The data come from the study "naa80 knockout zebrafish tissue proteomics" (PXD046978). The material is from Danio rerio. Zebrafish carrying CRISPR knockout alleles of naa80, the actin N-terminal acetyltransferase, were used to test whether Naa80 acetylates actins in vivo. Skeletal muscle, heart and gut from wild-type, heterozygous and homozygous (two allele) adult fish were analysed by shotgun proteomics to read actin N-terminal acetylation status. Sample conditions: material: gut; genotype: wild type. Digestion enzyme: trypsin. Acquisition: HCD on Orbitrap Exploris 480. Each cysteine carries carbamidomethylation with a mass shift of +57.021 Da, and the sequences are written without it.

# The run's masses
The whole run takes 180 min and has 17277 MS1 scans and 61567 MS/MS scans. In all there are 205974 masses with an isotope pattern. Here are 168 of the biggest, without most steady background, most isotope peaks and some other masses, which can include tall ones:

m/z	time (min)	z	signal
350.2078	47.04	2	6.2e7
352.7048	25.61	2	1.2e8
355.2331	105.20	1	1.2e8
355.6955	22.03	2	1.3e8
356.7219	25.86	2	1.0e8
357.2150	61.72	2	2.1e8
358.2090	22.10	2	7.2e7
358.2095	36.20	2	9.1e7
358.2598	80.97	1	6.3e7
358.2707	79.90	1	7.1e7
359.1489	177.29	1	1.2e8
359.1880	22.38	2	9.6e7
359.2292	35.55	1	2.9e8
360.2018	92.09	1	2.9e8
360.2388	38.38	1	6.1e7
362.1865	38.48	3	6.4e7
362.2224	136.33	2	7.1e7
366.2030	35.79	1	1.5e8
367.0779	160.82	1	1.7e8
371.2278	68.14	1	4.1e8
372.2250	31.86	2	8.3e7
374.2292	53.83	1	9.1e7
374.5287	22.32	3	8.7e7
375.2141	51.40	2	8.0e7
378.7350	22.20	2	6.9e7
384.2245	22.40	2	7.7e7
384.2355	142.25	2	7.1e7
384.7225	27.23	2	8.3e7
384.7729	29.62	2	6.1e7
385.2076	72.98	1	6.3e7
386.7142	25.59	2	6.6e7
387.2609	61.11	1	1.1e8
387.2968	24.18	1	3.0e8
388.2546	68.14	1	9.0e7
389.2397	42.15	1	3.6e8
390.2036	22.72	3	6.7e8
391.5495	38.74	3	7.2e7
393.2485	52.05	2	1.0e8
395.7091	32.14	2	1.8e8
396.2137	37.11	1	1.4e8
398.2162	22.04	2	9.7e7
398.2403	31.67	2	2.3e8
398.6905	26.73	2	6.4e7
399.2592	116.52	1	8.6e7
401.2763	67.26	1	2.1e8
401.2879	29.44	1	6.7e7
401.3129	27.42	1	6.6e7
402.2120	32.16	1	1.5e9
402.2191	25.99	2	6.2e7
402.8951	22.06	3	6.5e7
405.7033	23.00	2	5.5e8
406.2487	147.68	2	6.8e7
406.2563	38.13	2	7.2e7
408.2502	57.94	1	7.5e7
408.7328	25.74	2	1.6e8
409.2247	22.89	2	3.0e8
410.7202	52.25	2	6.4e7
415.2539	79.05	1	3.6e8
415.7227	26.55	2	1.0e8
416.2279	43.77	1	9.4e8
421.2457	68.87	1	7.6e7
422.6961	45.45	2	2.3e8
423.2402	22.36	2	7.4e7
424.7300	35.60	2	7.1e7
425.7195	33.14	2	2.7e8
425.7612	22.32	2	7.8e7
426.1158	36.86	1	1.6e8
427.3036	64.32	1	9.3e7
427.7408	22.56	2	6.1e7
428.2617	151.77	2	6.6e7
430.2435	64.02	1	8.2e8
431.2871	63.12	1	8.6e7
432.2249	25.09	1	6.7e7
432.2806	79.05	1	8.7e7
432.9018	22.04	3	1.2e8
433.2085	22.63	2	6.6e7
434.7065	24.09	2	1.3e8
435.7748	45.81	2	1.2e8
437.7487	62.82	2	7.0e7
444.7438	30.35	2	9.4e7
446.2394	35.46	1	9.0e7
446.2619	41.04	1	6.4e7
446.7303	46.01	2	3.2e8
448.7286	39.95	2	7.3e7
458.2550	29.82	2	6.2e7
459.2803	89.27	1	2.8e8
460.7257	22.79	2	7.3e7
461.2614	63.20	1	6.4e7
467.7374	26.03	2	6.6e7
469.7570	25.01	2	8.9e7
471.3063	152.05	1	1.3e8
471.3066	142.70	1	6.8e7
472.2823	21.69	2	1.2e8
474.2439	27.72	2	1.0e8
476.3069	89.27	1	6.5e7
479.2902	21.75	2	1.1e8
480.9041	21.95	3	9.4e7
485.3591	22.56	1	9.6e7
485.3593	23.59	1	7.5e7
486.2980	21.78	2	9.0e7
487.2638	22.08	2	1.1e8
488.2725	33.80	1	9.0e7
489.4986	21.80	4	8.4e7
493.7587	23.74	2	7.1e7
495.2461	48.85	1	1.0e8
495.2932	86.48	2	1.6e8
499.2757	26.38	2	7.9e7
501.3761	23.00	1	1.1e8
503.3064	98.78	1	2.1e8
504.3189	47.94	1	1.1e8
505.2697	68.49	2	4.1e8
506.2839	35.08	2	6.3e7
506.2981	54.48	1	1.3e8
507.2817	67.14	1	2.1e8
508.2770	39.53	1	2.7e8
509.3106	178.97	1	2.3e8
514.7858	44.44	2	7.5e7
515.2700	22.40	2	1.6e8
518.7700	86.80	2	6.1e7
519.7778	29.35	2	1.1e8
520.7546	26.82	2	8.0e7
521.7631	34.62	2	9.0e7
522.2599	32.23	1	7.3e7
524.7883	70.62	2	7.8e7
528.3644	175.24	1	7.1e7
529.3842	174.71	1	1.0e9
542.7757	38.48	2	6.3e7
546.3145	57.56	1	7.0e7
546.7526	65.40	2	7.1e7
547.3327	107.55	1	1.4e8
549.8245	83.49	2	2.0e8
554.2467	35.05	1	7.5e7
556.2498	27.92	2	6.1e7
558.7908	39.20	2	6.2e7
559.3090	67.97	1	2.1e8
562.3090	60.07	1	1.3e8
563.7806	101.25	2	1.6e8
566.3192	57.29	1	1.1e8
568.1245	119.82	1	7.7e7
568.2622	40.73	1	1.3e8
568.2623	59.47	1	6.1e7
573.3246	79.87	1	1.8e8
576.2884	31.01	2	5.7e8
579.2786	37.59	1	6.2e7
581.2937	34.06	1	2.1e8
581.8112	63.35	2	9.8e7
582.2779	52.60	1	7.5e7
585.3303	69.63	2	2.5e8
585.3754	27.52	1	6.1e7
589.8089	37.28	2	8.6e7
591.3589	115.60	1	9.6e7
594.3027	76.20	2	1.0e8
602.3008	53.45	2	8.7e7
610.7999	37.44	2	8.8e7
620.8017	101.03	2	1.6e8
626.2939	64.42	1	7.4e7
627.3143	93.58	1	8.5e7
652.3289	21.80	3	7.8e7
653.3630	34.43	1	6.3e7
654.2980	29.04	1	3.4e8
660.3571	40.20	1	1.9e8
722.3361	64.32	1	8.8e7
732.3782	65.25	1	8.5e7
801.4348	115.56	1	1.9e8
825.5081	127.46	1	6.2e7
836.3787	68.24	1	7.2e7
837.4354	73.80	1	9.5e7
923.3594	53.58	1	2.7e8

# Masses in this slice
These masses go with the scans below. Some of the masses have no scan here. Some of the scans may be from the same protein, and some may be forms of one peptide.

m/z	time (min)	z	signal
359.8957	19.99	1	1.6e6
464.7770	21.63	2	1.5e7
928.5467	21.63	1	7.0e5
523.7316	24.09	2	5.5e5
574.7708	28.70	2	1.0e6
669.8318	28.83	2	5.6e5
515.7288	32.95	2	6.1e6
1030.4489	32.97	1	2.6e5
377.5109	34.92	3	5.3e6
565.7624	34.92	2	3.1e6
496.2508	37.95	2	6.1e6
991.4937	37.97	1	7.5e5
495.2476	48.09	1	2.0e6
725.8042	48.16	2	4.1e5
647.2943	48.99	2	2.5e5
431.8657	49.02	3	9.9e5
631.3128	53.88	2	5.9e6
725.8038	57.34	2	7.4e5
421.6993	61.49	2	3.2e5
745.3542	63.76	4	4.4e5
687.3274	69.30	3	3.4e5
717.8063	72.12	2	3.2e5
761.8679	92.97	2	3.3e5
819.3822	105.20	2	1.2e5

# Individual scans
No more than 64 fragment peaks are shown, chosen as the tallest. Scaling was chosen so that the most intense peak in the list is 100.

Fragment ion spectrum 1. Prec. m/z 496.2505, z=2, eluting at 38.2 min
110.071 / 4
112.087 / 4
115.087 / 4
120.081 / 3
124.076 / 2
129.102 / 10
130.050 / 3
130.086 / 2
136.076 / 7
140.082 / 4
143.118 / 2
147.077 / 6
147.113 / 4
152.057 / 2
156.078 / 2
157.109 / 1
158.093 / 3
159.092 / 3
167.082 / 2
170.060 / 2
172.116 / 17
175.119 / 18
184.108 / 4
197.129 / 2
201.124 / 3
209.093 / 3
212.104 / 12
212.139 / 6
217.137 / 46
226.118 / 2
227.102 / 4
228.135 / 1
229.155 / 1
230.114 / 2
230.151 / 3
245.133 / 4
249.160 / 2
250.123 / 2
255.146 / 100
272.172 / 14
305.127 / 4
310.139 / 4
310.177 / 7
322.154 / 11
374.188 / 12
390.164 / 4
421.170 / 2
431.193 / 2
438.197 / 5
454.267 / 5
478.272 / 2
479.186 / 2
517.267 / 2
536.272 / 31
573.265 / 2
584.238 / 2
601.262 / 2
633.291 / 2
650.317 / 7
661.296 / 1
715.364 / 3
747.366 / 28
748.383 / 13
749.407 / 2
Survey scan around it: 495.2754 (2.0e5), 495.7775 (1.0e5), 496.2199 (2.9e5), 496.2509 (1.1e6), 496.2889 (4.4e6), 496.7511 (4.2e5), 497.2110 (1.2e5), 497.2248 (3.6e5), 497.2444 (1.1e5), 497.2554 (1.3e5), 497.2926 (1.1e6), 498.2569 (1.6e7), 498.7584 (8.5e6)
Peptide call: MIPNPEYK
Estimated confidence: very strong
Explained peaks: 129.102 is y1-H2O, 130.086 is y1-NH3, 136.076 is Y immonium, 147.113 is y1, 217.137 is a2, 245.133 is b2, 310.177 is y2, 374.188 is y6 2+, 438.197 is PNPE internal, 536.272 is y4, 601.262 is PNPEY internal, 633.291 is y5-NH3, 650.317 is y5, 747.366 is y6

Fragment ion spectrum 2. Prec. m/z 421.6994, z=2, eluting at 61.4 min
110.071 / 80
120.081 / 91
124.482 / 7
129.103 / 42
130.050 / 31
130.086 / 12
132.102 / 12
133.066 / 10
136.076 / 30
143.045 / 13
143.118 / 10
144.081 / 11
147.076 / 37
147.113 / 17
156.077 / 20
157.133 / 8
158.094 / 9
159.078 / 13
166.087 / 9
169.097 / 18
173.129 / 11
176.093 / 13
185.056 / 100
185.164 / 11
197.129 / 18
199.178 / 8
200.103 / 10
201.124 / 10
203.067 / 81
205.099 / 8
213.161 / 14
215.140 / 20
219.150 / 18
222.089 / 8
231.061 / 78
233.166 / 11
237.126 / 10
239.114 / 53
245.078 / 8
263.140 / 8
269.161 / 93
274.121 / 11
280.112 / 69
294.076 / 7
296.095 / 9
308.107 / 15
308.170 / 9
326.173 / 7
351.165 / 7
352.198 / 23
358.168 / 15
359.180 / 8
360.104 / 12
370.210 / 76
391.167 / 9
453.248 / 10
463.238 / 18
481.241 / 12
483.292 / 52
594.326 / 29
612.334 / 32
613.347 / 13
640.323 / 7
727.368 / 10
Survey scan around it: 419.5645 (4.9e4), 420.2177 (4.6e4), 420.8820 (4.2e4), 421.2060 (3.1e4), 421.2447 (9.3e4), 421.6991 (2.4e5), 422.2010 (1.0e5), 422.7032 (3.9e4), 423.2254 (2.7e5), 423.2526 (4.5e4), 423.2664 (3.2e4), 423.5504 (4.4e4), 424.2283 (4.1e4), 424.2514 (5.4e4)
Peptide call: DDELTHL
Estimated confidence: very strong
Explained peaks: 110.071 is H immonium, 132.102 is y1, 203.067 is a2, 231.061 is b2, 269.161 is y2, 352.198 is y3-H2O, 360.104 is b3, 370.210 is y3, 481.241 is ELTH internal, 483.292 is y4, 594.326 is y5-H2O, 612.334 is y5, 727.368 is y6

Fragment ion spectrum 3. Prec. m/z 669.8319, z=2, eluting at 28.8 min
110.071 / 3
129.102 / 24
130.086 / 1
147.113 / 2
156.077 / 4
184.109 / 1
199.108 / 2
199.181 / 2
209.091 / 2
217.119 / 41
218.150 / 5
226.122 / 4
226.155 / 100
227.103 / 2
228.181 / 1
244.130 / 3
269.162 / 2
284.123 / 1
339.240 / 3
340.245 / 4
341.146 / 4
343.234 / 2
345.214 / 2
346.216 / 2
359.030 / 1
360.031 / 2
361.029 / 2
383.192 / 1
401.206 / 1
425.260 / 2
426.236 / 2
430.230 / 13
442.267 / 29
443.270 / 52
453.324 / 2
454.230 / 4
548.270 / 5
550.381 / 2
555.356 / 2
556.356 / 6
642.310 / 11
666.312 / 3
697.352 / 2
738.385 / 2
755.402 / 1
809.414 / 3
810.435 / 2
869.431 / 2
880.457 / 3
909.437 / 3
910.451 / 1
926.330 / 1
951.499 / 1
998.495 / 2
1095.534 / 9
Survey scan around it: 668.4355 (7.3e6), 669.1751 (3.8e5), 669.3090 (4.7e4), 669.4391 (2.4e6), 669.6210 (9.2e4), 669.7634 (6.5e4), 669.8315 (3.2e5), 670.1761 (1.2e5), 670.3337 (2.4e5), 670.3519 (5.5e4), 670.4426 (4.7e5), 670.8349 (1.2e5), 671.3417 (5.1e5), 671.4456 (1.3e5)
Peptide call: DKPENIPDPDAK
Estimated confidence: very strong
Explained peaks: 129.102 is y1-H2O, 130.086 is y1-NH3, 147.113 is y1, 218.150 is y2, 226.122 is b2-H2O, 227.103 is b2-NH3, 244.130 is b2, 430.230 is y4, 548.270 is y10 2+, 642.310 is y6, 697.352 is b6, 869.431 is y8, 909.437 is b8, 1095.534 is y10

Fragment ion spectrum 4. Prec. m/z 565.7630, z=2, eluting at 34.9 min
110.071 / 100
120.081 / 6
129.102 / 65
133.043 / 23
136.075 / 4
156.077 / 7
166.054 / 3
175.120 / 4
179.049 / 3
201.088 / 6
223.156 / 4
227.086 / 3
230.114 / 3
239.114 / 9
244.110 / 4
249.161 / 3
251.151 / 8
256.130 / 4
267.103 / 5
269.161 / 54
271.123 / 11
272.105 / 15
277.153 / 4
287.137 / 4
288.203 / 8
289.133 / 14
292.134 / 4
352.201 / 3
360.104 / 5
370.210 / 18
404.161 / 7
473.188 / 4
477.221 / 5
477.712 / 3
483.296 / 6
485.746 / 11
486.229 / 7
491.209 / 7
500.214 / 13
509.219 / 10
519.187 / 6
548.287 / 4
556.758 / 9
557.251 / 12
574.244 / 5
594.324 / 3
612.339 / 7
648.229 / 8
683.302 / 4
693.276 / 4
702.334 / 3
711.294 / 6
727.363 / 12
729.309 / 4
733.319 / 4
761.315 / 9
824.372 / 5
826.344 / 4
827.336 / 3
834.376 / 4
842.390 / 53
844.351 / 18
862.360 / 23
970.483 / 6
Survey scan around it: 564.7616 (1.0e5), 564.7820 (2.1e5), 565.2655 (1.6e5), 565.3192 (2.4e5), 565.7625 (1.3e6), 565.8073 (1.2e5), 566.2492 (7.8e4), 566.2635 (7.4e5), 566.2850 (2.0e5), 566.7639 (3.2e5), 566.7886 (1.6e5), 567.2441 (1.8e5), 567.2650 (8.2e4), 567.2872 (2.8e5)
Compared with scan 2, the neutral mass is about 288.13 Da heavier. Shared peaks include that scan's y2, y3, y4, y5 and y6. Shifted by that mass: scan 2's b2 to 519.187 (b4 here), b3 to 648.229 (b5 here).
Peptide call: CKDDELTHL
Estimated confidence: very strong
Explained peaks: 110.071 is H immonium, 133.043 is a1, 239.114 is TH internal, 251.151 is y2-H2O, 269.161 is y2, 271.123 is b2-H2O, 272.105 is b2-NH3, 289.133 is b2, 352.201 is y3-H2O, 360.104 is DDE internal, 370.210 is y3, 404.161 is b3, 473.188 is DDEL internal, 483.296 is y4, 485.746 is y8 2+, 491.209 is b8-H2O 2+, 500.214 is b8 2+, 519.187 is b4, 556.758 is parent-H2O 2+, 557.251 is parent-NH3 2+, 594.324 is y5-H2O, 612.339 is y5, 648.229 is b5, 727.363 is y6, 733.319 is a6, 761.315 is b6, 824.372 is y7-H2O, 842.390 is y7, 844.351 is b7-H2O, 862.360 is b7, 970.483 is y8

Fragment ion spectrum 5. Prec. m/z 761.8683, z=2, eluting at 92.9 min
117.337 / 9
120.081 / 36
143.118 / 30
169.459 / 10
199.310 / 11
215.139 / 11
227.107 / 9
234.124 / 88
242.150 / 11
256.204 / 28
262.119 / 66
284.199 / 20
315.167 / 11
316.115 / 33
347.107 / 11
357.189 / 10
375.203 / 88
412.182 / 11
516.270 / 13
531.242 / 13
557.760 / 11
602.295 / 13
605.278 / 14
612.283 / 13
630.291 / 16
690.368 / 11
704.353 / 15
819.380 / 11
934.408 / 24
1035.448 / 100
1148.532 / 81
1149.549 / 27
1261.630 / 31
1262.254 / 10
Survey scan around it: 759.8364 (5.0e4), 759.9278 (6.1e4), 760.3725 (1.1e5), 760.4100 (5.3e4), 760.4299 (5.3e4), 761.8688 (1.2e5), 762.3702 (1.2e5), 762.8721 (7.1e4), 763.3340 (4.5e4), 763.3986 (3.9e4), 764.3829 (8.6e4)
Peptide call: NFLITDDVEEAEK
Estimated confidence: very strong
Explained peaks: 120.081 is F immonium, 215.139 is IT internal, 234.124 is a2, 262.119 is b2, 357.189 is b3-H2O, 375.203 is b3, 605.278 is y5, 934.408 is y8, 1035.448 is y9, 1148.532 is y10

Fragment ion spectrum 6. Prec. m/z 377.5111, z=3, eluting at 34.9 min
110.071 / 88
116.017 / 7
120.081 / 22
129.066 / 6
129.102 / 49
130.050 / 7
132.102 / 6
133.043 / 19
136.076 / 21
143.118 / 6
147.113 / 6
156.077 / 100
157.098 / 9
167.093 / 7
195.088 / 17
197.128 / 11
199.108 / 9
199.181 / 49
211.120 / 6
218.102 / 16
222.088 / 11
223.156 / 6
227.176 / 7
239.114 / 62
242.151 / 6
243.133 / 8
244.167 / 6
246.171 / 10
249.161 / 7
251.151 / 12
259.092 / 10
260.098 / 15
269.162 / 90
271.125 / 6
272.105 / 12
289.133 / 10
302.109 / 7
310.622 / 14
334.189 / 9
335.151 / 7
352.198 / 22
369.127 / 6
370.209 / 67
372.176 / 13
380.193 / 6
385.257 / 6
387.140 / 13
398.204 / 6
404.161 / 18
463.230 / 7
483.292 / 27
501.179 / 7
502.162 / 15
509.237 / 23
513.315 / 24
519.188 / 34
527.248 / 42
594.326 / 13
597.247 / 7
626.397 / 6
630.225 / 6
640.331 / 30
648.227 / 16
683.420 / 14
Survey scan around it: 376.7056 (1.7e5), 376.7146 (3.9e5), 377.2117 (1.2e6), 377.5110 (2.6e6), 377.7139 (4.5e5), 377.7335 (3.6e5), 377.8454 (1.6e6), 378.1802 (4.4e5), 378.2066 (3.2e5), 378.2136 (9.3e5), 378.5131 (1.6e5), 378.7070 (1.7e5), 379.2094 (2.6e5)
Same neutral mass as scan 4, in a different charge state and at about the same time. Shared peaks include that scan's b2, b3, b4, b5, y2, y3 and y4.
Peptide call: CKDDELTHL
Estimated confidence: very strong
Explained peaks: 110.071 is H immonium, 132.102 is y1, 133.043 is a1, 211.120 is TH-CO internal, 239.114 is TH internal, 242.151 is y4 2+, 243.133 is EL internal, 251.151 is y2-H2O, 260.098 is b4 2+, 269.162 is y2, 271.125 is b2-H2O, 272.105 is b2-NH3, 289.133 is b2, 352.198 is y3-H2O, 370.209 is y3, 404.161 is b3, 483.292 is y4, 501.179 is b4-H2O, 502.162 is b4-NH3, 519.188 is b4, 594.326 is y5-H2O, 630.225 is b5-H2O, 648.227 is b5

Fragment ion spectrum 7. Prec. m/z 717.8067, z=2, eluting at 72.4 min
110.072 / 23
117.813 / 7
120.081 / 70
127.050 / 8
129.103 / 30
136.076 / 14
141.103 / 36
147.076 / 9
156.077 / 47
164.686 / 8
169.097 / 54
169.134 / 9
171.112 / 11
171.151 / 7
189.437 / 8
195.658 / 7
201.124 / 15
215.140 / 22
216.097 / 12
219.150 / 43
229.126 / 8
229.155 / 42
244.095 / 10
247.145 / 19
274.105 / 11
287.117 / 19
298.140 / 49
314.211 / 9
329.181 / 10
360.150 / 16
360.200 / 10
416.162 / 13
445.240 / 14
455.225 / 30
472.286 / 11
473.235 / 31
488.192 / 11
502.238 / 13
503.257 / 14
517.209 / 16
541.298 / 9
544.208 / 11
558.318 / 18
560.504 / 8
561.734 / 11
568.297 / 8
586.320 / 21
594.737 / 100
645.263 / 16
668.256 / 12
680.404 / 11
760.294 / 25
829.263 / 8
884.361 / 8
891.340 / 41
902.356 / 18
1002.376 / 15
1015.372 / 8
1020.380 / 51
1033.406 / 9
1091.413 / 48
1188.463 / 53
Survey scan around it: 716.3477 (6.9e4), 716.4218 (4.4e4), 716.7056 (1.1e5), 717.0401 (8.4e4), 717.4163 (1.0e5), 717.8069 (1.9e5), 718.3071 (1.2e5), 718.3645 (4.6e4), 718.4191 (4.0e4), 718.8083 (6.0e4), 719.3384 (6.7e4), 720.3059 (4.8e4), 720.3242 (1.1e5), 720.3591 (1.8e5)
Peptide call: VFPAEMDQTEMH
Estimated confidence: very strong
Explained peaks: 110.072 is H immonium, 120.081 is F immonium, 141.103 is PA-CO internal, 156.077 is y1, 169.097 is PA internal, 216.097 is DQ-CO internal, 219.150 is a2, 244.095 is DQ internal, 247.145 is b2, 287.117 is y2, 298.140 is PAE internal, 416.162 is y3, 517.209 is y4, 544.208 is PAEMD internal, 594.737 is y10 2+, 645.263 is y5, 760.294 is y6, 891.340 is y7, 1002.376 is y8-H2O, 1020.380 is y8, 1091.413 is y9, 1188.463 is y10

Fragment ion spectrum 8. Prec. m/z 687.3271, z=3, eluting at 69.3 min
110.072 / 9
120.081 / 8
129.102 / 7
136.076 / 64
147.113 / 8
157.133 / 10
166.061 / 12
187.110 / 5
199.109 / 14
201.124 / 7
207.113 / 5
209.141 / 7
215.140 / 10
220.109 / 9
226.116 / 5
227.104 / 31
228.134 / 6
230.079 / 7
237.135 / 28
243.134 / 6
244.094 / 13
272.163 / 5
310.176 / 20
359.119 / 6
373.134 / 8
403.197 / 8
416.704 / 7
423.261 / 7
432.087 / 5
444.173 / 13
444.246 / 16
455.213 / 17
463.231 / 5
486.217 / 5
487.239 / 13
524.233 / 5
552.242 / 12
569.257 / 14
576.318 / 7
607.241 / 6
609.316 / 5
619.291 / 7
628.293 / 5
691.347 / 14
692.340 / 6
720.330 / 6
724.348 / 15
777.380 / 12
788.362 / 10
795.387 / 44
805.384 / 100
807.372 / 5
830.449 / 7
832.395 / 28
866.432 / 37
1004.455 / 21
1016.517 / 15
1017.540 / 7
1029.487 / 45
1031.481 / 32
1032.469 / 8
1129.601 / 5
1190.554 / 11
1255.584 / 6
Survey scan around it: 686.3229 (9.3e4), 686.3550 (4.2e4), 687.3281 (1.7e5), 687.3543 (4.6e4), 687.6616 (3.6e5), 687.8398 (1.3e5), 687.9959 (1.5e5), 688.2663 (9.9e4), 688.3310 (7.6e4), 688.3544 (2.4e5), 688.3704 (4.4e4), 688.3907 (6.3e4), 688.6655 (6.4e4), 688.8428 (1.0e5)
Peptide call: VHPEIDNPEYAADDAIYK
Estimated confidence: very strong
Explained peaks: 110.072 is H immonium, 129.102 is y1-H2O, 136.076 is Y immonium, 147.113 is y1, 199.109 is PE-CO internal, 209.141 is a2, 215.140 is EI-CO internal, 227.104 is PE internal, 230.079 is DN internal, 237.135 is b2, 243.134 is EI internal, 310.176 is y2, 373.134 is AADD internal, 403.197 is b7 2+, 423.261 is y3, 455.213 is PEID internal, 463.231 is b4, 569.257 is PEIDN internal, 576.318 is b5, 619.291 is y11-H2O 2+, 628.293 is y11 2+, 691.347 is b6, 724.348 is y6, 777.380 is y7-H2O, 788.362 is b7-NH3, 795.387 is y7, 805.384 is b7, 866.432 is y8, 1029.487 is y9, 1031.481 is b9, 1255.584 is y11

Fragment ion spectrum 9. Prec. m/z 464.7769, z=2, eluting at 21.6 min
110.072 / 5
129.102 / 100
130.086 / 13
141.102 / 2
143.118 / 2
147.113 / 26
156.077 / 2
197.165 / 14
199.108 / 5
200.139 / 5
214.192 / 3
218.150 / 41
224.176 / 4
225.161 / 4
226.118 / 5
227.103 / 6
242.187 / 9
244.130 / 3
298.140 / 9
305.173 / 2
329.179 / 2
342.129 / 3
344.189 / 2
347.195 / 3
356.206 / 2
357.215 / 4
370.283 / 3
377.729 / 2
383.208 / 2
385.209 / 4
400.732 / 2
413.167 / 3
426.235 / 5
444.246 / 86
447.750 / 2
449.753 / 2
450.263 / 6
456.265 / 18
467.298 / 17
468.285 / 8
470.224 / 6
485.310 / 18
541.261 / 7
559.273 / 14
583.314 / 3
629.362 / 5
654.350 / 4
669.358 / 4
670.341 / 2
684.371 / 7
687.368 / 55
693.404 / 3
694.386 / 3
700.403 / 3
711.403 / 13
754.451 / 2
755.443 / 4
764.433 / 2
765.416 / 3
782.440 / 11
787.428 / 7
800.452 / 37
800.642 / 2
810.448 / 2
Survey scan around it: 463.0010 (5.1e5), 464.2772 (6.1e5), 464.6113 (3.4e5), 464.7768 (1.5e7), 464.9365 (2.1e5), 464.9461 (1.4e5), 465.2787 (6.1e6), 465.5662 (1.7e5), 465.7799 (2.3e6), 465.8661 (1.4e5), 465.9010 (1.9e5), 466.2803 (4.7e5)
Peptide call: KIKDPEAK
Estimated confidence: very strong
Explained peaks: 129.102 is y1-H2O, 130.086 is y1-NH3, 147.113 is y1, 199.108 is PE-CO internal, 200.139 is y2-H2O, 214.192 is a2, 218.150 is y2, 224.176 is b2-H2O, 225.161 is b2-NH3, 227.103 is PE internal, 242.187 is b2, 244.130 is KD internal, 298.140 is PEA internal, 329.179 is y3-H2O, 342.129 is DPE internal, 344.189 is y6 2+, 347.195 is y3, 356.206 is b6 2+, 357.215 is IKD internal, 370.283 is b3, 383.208 is b7-NH3 2+, 400.732 is y7 2+, 413.167 is DPEA internal, 426.235 is y4-H2O, 444.246 is y4, 456.265 is parent-NH3 2+, 467.298 is b4-H2O, 468.285 is b4-NH3, 470.224 is KDPE internal, 485.310 is b4, 541.261 is y5-H2O, 559.273 is y5, 669.358 is y6-H2O, 670.341 is y6-NH3, 687.368 is y6, 711.403 is b6, 754.451 is a7, 764.433 is b7-H2O, 765.416 is b7-NH3, 782.440 is b7, 800.452 is y7

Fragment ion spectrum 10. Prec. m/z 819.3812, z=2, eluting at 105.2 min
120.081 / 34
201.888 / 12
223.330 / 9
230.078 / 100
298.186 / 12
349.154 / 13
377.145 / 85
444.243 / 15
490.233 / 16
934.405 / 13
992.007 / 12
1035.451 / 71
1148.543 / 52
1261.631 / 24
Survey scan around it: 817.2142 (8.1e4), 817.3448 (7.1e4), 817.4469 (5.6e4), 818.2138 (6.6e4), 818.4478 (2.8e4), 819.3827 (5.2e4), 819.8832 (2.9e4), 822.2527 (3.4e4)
Compared with scan 5, this peptide measures about 115.03 Da heavier. Shared peaks include that scan's y9 and y10. Moved by the same mass: that scan's b2 to 377.145 (b3 here), b3 to 490.233 (b4 here).
Peptide call: DNFLITDDVEEAEK
Estimated confidence: strong
Explained peaks: 120.081 is F immonium, 230.078 is b2, 349.154 is a3, 377.145 is b3, 490.233 is b4, 934.405 is b8, 1035.451 is y9, 1148.543 is y10, 1261.631 is y11

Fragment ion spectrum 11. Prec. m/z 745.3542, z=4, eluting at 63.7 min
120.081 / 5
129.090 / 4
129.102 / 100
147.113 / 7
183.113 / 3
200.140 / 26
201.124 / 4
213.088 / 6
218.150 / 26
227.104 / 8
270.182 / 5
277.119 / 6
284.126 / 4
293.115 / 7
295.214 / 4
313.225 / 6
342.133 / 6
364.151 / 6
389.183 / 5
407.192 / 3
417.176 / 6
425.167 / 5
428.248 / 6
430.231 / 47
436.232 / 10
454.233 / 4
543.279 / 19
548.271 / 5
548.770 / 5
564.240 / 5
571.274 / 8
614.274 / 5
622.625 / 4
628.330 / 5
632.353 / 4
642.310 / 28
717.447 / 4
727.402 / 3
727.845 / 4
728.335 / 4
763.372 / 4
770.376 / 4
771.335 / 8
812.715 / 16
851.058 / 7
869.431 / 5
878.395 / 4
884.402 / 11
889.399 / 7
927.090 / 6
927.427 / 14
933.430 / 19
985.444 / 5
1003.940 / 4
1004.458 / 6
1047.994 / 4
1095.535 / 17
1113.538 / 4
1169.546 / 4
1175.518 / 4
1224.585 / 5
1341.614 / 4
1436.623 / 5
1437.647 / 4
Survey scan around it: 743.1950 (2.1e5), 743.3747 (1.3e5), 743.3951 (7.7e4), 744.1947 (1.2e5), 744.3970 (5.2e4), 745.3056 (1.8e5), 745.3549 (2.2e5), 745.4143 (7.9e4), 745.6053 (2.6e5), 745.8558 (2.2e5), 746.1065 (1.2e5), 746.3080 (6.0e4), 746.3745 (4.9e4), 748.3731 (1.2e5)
Relative to scan 3, this peptide measures about 1639.74 Da heavier. Recurring here: scan 3's y1, y2, y4, y6, y8, y10 and y10 2+.
Peptide call: AKIDDPEDTKPEDWDKPENIPDPDAK
Estimated confidence: very strong
Explained peaks: 129.102 is y1-H2O, 147.113 is y1, 183.113 is b2-NH3, 200.140 is b2, 201.124 is y2-NH3, 213.088 is DP internal, 218.150 is y2, 227.104 is PE internal, 284.126 is PDA internal, 295.214 is b3-H2O, 313.225 is b3, 342.133 is DPE internal, 425.167 is PDPD internal, 428.248 is b4, 430.231 is y4, 454.233 is PENI internal, 543.279 is b5, 548.271 is y10 2+, 548.770 is b10-NH3 2+, 571.274 is PEDTK internal, 622.625 is y16 3+, 642.310 is y6, 727.845 is b13 2+, 771.335 is PEDWDK internal, 812.715 is y21 3+, 851.058 is y22 3+, 869.431 is y8, 878.395 is b15 2+, 884.402 is b8, 889.399 is y23 3+, 927.090 is y24 3+, 927.427 is y24 3+ M+1, 933.430 is y16 2+, 985.444 is b9, 1047.994 is y18 2+, 1095.535 is y10, 1113.538 is b10, 1437.647 is b13-NH3

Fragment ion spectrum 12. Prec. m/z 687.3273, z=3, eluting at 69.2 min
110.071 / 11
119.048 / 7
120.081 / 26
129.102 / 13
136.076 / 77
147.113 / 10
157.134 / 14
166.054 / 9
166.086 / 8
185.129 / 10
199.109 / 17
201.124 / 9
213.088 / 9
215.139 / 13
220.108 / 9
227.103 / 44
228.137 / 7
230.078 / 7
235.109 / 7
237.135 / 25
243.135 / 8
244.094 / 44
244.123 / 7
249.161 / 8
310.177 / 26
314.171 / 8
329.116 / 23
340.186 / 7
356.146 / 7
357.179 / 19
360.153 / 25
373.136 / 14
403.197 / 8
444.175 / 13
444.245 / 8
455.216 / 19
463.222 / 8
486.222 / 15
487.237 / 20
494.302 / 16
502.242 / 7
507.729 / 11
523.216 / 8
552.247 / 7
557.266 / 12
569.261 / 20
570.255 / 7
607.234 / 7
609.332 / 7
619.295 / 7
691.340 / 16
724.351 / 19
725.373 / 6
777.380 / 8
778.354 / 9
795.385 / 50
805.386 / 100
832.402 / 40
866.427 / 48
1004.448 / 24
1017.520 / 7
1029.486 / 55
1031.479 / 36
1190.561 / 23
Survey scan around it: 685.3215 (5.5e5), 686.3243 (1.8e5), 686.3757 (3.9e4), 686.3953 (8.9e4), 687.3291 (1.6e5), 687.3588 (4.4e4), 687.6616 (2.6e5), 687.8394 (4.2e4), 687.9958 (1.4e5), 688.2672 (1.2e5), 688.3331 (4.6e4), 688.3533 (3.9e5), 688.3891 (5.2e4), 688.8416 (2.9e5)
The same precursor as scan 8 and at about the same time. Shared peaks include scan 8's b7 2+, b9, y1, y2, y6, y7, y8 and y9.
Peptide call: VHPEIDNPEYAADDAIYK
Estimated confidence: very strong
Explained peaks: 110.071 is H immonium, 129.102 is y1-H2O, 136.076 is Y immonium, 147.113 is y1, 157.134 is AI-CO internal, 185.129 is AI internal, 199.109 is PE-CO internal, 215.139 is EI-CO internal, 227.103 is PE internal, 230.078 is DN internal, 235.109 is YA internal, 237.135 is b2, 243.135 is EI internal, 310.177 is y2, 340.186 is PEI internal, 373.136 is AADD internal, 403.197 is b7 2+, 455.216 is PEID internal, 463.222 is DAIY internal, 494.302 is y4, 507.729 is b9-NH3 2+, 569.261 is PEIDN internal, 609.332 is y5, 619.295 is y11-H2O 2+, 691.340 is b6, 724.351 is y6, 777.380 is y7-H2O, 778.354 is y7-NH3, 795.385 is y7, 805.386 is b7, 866.427 is y8, 1029.486 is y9, 1031.479 is b9

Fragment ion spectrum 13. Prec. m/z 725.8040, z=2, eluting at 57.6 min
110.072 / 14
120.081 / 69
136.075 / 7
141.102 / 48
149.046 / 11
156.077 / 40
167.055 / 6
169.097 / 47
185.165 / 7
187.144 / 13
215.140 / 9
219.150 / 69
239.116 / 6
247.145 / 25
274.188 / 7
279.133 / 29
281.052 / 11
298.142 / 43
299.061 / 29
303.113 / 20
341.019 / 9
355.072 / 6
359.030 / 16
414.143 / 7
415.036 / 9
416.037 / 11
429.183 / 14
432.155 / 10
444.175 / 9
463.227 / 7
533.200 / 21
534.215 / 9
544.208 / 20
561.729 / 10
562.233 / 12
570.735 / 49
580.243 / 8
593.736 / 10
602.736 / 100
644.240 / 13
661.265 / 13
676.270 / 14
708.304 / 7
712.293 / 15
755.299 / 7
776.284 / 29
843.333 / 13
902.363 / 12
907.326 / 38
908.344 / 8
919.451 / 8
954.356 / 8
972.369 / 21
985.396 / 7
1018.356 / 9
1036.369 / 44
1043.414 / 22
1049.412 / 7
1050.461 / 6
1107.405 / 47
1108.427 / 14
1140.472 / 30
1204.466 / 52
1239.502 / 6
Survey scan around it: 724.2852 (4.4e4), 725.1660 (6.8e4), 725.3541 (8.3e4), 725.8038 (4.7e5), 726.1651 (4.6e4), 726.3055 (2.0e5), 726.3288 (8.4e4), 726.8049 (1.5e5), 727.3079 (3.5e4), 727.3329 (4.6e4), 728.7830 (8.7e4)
Compared with scan 7, this peptide measures about 15.99 Da heavier. Shared peaks include scan 7's b2 and y1. Moved by the same mass: that scan's y2 to 303.113, y3 to 432.155, y4 to 533.200, y5 to 661.265, y6 to 776.284.
Peptide call: VFPAEMDQTEM(ox)H
Estimated confidence: very strong
Explained peaks: 110.072 is H immonium, 120.081 is F immonium, 141.102 is PA-CO internal, 156.077 is y1, 169.097 is PA internal, 219.150 is a2, 239.116 is y2-CH4SO, 247.145 is b2, 298.142 is PAE internal, 303.113 is y2, 414.143 is y3-H2O, 429.183 is PAEM internal, 432.155 is y3, 533.200 is y4, 544.208 is PAEMD internal, 570.735 is y10-CH4SO 2+, 593.736 is y10-H2O 2+, 602.736 is y10 2+, 644.240 is y5-NH3, 661.265 is y5, 676.270 is y11 2+, 712.293 is y6-CH4SO, 776.284 is y6, 843.333 is y7-CH4SO, 907.326 is y7, 972.369 is y8-CH4SO, 1018.356 is y8-H2O, 1036.369 is y8, 1043.414 is y9-CH4SO, 1107.405 is y9, 1140.472 is y10-CH4SO, 1204.466 is y10

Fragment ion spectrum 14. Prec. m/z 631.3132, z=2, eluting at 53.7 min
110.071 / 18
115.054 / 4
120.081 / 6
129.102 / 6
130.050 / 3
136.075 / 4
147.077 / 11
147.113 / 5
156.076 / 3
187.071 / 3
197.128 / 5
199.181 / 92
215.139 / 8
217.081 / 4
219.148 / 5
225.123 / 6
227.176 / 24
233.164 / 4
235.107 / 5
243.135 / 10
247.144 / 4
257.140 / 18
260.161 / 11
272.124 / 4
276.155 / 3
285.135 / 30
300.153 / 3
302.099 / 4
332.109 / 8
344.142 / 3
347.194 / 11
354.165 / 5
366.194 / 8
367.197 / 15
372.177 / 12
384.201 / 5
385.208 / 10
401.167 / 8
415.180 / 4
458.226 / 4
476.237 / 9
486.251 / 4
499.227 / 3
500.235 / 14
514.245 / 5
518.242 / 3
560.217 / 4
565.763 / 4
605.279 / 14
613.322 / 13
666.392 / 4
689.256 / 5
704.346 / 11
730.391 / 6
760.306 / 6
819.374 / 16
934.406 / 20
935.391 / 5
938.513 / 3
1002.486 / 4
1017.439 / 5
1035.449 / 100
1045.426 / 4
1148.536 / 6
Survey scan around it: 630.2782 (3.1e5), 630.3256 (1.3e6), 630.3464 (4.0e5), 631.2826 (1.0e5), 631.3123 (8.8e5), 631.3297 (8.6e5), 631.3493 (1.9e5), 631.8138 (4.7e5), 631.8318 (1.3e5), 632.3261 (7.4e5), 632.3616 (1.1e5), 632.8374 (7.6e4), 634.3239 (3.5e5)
Against scan 5, the neutral mass is about 261.11 Da lighter. Shared peaks include that scan's y5, y8, y9 and y10.
Peptide call: LITDDVEEAEK
Estimated confidence: very strong
Explained peaks: 129.102 is y1-H2O, 147.113 is y1, 197.128 is IT-H2O internal, 199.181 is a2, 215.139 is IT internal, 217.081 is TD internal, 227.176 is b2, 276.155 is y2, 332.109 is TDD internal, 347.194 is y3, 458.226 is y4-H2O, 476.237 is y4, 565.763 is y10-H2O 2+, 605.279 is y5, 704.346 is y6, 819.374 is y7, 934.406 is y8, 1017.439 is y9-H2O, 1035.449 is y9, 1148.536 is y10

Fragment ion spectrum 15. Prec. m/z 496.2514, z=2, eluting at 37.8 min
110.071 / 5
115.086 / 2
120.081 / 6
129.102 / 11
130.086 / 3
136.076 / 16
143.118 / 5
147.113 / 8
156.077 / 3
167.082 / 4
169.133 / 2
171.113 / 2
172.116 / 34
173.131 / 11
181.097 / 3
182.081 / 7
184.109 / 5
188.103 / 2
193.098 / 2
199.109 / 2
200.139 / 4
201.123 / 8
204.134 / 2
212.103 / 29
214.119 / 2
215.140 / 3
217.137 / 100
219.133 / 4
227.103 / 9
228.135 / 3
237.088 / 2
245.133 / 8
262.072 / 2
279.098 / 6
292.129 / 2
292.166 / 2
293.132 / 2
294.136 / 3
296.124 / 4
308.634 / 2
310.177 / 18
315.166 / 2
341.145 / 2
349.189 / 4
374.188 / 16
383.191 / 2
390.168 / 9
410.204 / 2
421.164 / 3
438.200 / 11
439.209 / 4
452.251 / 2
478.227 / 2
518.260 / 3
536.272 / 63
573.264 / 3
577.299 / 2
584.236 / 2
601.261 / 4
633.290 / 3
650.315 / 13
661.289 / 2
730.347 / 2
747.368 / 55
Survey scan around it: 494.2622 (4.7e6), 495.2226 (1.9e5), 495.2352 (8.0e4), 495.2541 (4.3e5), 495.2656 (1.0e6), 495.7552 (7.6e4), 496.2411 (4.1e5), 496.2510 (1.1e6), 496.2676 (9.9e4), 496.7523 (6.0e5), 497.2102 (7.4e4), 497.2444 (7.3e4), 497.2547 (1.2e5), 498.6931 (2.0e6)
Same precursor as scan 1 and at about the same time. The peaks in common include that scan's b2, y1, y2, y4, y5, y6 and y6 2+.
Peptide call: MIPNPEYK
Estimated confidence: very strong
Explained peaks: 129.102 is y1-H2O, 130.086 is y1-NH3, 136.076 is Y immonium, 147.113 is y1, 184.109 is PN-CO internal, 199.109 is PE-CO internal, 212.103 is PN internal, 217.137 is a2, 227.103 is PE internal, 245.133 is b2, 292.166 is y2-H2O, 310.177 is y2, 341.145 is NPE internal, 374.188 is y6 2+, 390.168 is PEY internal, 438.200 is PNPE internal, 518.260 is y4-H2O, 536.272 is y4, 601.261 is PNPEY internal, 633.290 is y5-NH3, 650.315 is y5, 730.347 is y6-NH3, 747.368 is y6

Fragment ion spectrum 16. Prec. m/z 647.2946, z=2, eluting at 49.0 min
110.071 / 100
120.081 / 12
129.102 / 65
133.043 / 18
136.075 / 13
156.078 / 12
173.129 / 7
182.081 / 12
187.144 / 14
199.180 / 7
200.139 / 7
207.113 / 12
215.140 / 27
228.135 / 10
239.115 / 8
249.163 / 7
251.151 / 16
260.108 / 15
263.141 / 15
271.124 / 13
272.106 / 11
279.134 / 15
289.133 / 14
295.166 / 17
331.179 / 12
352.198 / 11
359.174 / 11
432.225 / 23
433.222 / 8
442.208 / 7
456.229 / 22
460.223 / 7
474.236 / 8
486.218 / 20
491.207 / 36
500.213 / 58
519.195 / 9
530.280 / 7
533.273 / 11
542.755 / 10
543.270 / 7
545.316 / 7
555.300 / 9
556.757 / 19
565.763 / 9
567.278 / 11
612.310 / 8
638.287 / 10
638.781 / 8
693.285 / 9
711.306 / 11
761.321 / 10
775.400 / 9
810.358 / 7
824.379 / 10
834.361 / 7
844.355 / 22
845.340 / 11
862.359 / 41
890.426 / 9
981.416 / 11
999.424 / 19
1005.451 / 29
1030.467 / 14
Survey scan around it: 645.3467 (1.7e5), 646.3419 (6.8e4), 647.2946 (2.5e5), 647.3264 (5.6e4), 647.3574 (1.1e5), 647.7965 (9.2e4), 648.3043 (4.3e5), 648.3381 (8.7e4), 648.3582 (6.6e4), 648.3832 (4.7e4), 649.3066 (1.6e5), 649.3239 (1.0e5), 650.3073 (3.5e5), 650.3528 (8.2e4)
Compared with scan 6, this peptide measures about 163.06 Da heavier. Recurring here: that scan's b2 and b4. Moved by the same mass: that scan's y1 to 295.166 (y2 here), y2 to 432.225 (y3 here), y3 to 533.273 (y4 here).
Peptide call: CKDDELTHLY
Estimated confidence: very strong
Explained peaks: 110.071 is H immonium, 133.043 is a1, 136.075 is Y immonium, 182.081 is y1, 187.144 is LT-CO internal, 215.140 is LT internal, 239.115 is TH internal, 251.151 is HL internal, 271.124 is b2-H2O, 272.106 is b2-NH3, 289.133 is b2, 295.166 is y2, 352.198 is LTH internal, 432.225 is y3, 491.207 is b8-H2O 2+, 500.213 is b8 2+, 519.195 is b4, 533.273 is y4, 556.757 is b9 2+, 567.278 is y9 2+, 638.287 is parent-H2O 2+, 638.781 is parent-NH3 2+, 761.321 is b6, 775.400 is y6, 844.355 is b7-H2O, 845.340 is b7-NH3, 862.359 is b7, 890.426 is y7, 981.416 is b8-H2O, 999.424 is b8, 1005.451 is y8

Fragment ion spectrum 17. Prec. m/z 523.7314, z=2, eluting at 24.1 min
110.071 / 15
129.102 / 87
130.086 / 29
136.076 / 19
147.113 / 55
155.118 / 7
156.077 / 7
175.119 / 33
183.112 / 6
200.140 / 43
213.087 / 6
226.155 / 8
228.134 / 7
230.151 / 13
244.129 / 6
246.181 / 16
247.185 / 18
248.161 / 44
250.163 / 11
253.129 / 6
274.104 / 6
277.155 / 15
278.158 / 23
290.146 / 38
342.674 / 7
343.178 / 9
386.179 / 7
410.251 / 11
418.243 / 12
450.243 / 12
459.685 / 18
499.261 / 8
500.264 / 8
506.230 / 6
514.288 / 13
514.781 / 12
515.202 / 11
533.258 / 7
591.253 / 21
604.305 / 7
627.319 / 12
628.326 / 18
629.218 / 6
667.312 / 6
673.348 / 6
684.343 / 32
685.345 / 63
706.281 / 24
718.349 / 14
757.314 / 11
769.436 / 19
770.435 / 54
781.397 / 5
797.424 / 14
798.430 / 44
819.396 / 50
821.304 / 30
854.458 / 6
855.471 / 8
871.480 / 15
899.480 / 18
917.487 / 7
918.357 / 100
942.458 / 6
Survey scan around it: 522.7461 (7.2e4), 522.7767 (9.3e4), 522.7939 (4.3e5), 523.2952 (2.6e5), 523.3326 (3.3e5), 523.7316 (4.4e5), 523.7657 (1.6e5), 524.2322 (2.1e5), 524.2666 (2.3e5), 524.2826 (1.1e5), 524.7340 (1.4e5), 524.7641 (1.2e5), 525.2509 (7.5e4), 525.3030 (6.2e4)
Peptide call: KPDDWDDR
Estimated confidence: very strong
Explained peaks: 175.119 is y1, 226.155 is b2, 290.146 is y2, 459.685 is y7 2+, 591.253 is y4, 629.218 is PDDWD internal, 706.281 is y5, 757.314 is b6, 821.304 is y6, 918.357 is y7

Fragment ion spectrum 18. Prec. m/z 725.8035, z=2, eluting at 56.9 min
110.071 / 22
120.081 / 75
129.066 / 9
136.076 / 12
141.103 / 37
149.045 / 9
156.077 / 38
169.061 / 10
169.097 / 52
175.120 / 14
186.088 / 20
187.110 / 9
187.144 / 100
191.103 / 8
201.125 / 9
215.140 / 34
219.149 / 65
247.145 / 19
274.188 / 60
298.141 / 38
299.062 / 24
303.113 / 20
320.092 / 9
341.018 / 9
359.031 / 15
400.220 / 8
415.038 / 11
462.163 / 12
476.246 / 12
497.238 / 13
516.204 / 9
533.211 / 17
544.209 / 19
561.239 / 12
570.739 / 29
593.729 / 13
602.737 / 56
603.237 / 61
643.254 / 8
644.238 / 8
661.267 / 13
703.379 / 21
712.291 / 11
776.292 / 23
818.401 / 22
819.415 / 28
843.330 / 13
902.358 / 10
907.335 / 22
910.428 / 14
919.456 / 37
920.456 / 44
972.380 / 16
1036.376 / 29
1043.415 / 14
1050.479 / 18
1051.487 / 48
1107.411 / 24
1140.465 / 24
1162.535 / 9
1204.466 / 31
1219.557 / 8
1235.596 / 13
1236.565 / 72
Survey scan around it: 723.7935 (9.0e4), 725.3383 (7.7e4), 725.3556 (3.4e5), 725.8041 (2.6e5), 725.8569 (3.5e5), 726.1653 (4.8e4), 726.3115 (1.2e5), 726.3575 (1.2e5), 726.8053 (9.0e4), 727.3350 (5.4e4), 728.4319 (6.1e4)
The same precursor as scan 13. Shared peaks include that scan's y4, y5, y6, y7, y8, y9, y10 and y10 2+.
Peptide call: VFPAEMDQTEM(ox)H
Estimated confidence: very strong
Explained peaks: 110.071 is H immonium, 120.081 is F immonium, 156.077 is y1, 219.149 is a2, 247.145 is b2, 298.141 is PAE internal, 303.113 is y2, 533.211 is y4, 544.209 is PAEMD internal, 570.739 is y10-CH4SO 2+, 593.729 is y10-H2O 2+, 602.737 is y10 2+, 603.237 is y10 2+ M+1, 643.254 is y5-H2O, 644.238 is y5-NH3, 661.267 is y5, 712.291 is y6-CH4SO, 776.292 is y6, 843.330 is y7-CH4SO, 907.335 is y7, 972.380 is y8-CH4SO, 1036.376 is y8, 1043.415 is y9-CH4SO, 1107.411 is y9, 1140.465 is y10-CH4SO, 1204.466 is y10

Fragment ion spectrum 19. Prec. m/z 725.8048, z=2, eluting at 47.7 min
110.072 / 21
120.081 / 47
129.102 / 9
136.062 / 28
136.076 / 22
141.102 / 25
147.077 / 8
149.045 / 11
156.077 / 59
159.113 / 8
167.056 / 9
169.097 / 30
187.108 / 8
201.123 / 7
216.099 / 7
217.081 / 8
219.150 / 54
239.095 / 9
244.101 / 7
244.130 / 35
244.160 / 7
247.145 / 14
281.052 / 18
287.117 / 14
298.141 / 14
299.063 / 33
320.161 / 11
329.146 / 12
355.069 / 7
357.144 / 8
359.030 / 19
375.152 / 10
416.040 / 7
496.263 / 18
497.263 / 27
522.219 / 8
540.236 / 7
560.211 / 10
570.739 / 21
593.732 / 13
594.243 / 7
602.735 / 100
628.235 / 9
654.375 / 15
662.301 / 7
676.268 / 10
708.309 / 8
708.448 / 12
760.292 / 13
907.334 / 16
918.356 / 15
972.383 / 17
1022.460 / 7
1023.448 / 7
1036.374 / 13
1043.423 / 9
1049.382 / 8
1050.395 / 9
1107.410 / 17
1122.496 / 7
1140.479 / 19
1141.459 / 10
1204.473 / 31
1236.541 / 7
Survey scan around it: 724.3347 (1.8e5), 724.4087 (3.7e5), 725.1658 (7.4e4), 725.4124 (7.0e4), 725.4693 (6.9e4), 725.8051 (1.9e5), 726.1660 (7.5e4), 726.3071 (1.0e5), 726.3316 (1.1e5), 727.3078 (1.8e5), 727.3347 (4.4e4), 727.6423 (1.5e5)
The same precursor as scan 13, but 10 min earlier. A modification may sit on another residue here, which would move the fragments between the two sites. Shared peaks include scan 13's b2, y1, y7, y8, y9, y10, y10 2+ and y11 2+.
Peptide call: VFPAEM(ox)DQTEMH
Estimated confidence: very strong
Explained peaks: 110.072 is H immonium, 120.081 is F immonium, 141.102 is PA-CO internal, 156.077 is y1, 169.097 is PA internal, 219.150 is a2, 247.145 is b2, 287.117 is y2, 298.141 is PAE internal, 570.739 is y10-CH4SO 2+, 593.732 is y10-H2O 2+, 602.735 is y10 2+, 628.235 is y5-NH3, 676.268 is y11 2+, 760.292 is y6, 907.334 is y7, 1036.374 is y8, 1107.410 is y9, 1204.473 is y10

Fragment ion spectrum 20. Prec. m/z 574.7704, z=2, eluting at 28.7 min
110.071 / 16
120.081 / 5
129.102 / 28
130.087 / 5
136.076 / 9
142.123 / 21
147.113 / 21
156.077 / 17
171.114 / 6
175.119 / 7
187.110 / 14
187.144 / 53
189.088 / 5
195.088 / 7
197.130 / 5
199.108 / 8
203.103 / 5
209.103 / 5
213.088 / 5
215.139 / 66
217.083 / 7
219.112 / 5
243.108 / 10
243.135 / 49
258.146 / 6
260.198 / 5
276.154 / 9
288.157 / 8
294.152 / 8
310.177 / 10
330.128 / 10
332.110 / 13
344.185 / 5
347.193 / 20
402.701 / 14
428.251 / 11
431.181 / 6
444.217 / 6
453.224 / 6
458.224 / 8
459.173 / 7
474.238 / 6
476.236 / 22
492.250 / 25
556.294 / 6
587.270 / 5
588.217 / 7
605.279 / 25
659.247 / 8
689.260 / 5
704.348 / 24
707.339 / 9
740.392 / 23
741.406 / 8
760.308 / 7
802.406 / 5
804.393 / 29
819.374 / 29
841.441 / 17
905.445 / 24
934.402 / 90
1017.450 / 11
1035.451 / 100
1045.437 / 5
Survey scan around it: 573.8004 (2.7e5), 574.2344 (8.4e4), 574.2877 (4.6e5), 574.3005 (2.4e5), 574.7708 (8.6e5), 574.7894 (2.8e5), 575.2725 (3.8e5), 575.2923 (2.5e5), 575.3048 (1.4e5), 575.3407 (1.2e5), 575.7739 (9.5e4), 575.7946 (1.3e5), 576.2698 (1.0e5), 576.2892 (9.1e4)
Compared with scan 14, the neutral mass is about 113.09 Da lighter. Recurring here: that scan's y2, y3, y4, y5, y6, y7, y8 and y9.
Peptide call: ITDDVEEAEK
Estimated confidence: very strong
Explained peaks: 129.102 is y1-H2O, 130.087 is y1-NH3, 147.113 is y1, 187.144 is a2, 189.088 is TD-CO internal, 197.130 is b2-H2O, 215.139 is b2, 217.083 is TD internal, 258.146 is y2-H2O, 276.154 is y2, 330.128 is DDV internal, 332.110 is TDD internal, 347.193 is y3, 431.181 is TDDV internal, 458.224 is y4-H2O, 459.173 is DDVE internal, 476.236 is y4, 587.270 is y5-H2O, 605.279 is y5, 704.348 is y6, 819.374 is y7, 934.402 is y8, 1035.451 is y9

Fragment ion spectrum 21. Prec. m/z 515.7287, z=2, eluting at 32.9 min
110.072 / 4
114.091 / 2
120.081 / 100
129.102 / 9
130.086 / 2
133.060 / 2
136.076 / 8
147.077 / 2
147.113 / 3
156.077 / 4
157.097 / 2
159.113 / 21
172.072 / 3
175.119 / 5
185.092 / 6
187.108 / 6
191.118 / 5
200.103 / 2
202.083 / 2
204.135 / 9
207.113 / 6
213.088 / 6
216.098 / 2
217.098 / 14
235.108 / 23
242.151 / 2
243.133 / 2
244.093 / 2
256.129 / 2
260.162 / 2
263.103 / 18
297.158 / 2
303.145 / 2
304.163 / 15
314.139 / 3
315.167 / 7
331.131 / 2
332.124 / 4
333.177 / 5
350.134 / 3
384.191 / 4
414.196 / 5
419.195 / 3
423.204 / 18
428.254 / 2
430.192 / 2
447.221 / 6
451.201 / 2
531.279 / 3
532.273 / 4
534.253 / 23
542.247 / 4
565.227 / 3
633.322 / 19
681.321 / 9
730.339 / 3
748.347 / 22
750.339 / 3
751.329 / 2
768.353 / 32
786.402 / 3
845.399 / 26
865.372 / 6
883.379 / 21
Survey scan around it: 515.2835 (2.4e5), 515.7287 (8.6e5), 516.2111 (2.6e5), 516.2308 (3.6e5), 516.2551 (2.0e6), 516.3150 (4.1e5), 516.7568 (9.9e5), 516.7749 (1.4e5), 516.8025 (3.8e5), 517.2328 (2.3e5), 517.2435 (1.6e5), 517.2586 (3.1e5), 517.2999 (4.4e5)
Peptide call: FDSFSNEGK
Estimated confidence: very strong
Explained peaks: 120.081 is F immonium, 129.102 is y1-H2O, 130.086 is y1-NH3, 147.113 is y1, 187.108 is y2-NH3, 202.083 is SN internal, 204.135 is y2, 216.098 is NE-CO internal, 235.108 is a2, 244.093 is NE internal, 263.103 is b2, 315.167 is y3-H2O, 332.124 is b3-H2O, 333.177 is y3, 350.134 is b3, 430.192 is y4-NH3, 447.221 is y4, 534.253 is y5, 681.321 is y6, 750.339 is y7-H2O, 751.329 is y7-NH3, 768.353 is y7, 865.372 is y8-H2O, 883.379 is y8

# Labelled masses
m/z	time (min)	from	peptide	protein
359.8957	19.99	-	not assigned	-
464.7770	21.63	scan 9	KIKDPEAK	calr3a
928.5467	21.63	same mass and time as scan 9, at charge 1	KIKDPEAK	calr3a
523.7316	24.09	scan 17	KPDDWDDR	calr3a
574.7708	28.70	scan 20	ITDDVEEAEK	calr3a
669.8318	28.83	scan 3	DKPENIPDPDAK	calr3a
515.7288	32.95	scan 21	FDSFSNEGK	calr3a
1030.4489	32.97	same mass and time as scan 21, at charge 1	FDSFSNEGK	calr3a
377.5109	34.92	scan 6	CKDDELTHL	calr3a
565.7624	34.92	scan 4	CKDDELTHL	calr3a
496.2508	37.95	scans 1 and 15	MIPNPEYK	calr3a
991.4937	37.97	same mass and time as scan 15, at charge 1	MIPNPEYK	calr3a
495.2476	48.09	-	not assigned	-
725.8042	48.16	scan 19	VFPAEM(ox)DQTEMH	calr3a
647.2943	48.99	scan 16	CKDDELTHLY	calr3a
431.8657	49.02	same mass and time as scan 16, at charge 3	CKDDELTHLY	calr3a
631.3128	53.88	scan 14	LITDDVEEAEK	calr3a
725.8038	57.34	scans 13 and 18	VFPAEMDQTEM(ox)H	calr3a
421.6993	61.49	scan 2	DDELTHL	calr3a
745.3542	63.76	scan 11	AKIDDPEDTKPEDWDKPENIPDPDAK	calr3a
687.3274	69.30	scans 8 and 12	VHPEIDNPEYAADDAIYK	calr3a
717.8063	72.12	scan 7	VFPAEMDQTEMH	calr3a
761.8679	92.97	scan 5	NFLITDDVEEAEK	calr3a
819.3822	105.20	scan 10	DNFLITDDVEEAEK	calr3a

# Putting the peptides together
- Scans 1, 2, 3, 4, 5, 6, 7, 8, 9, 10, 11, 12, 13, 14, 15, 16, 17, 18, 19, 20 and 21: 15 peptides of Calreticulin (calr3a, Q6PE26). These scans cover residues 81-89, 112-123, 163-172, 207-248, 265-272, 290-307 and 328-341 of its 418 residues.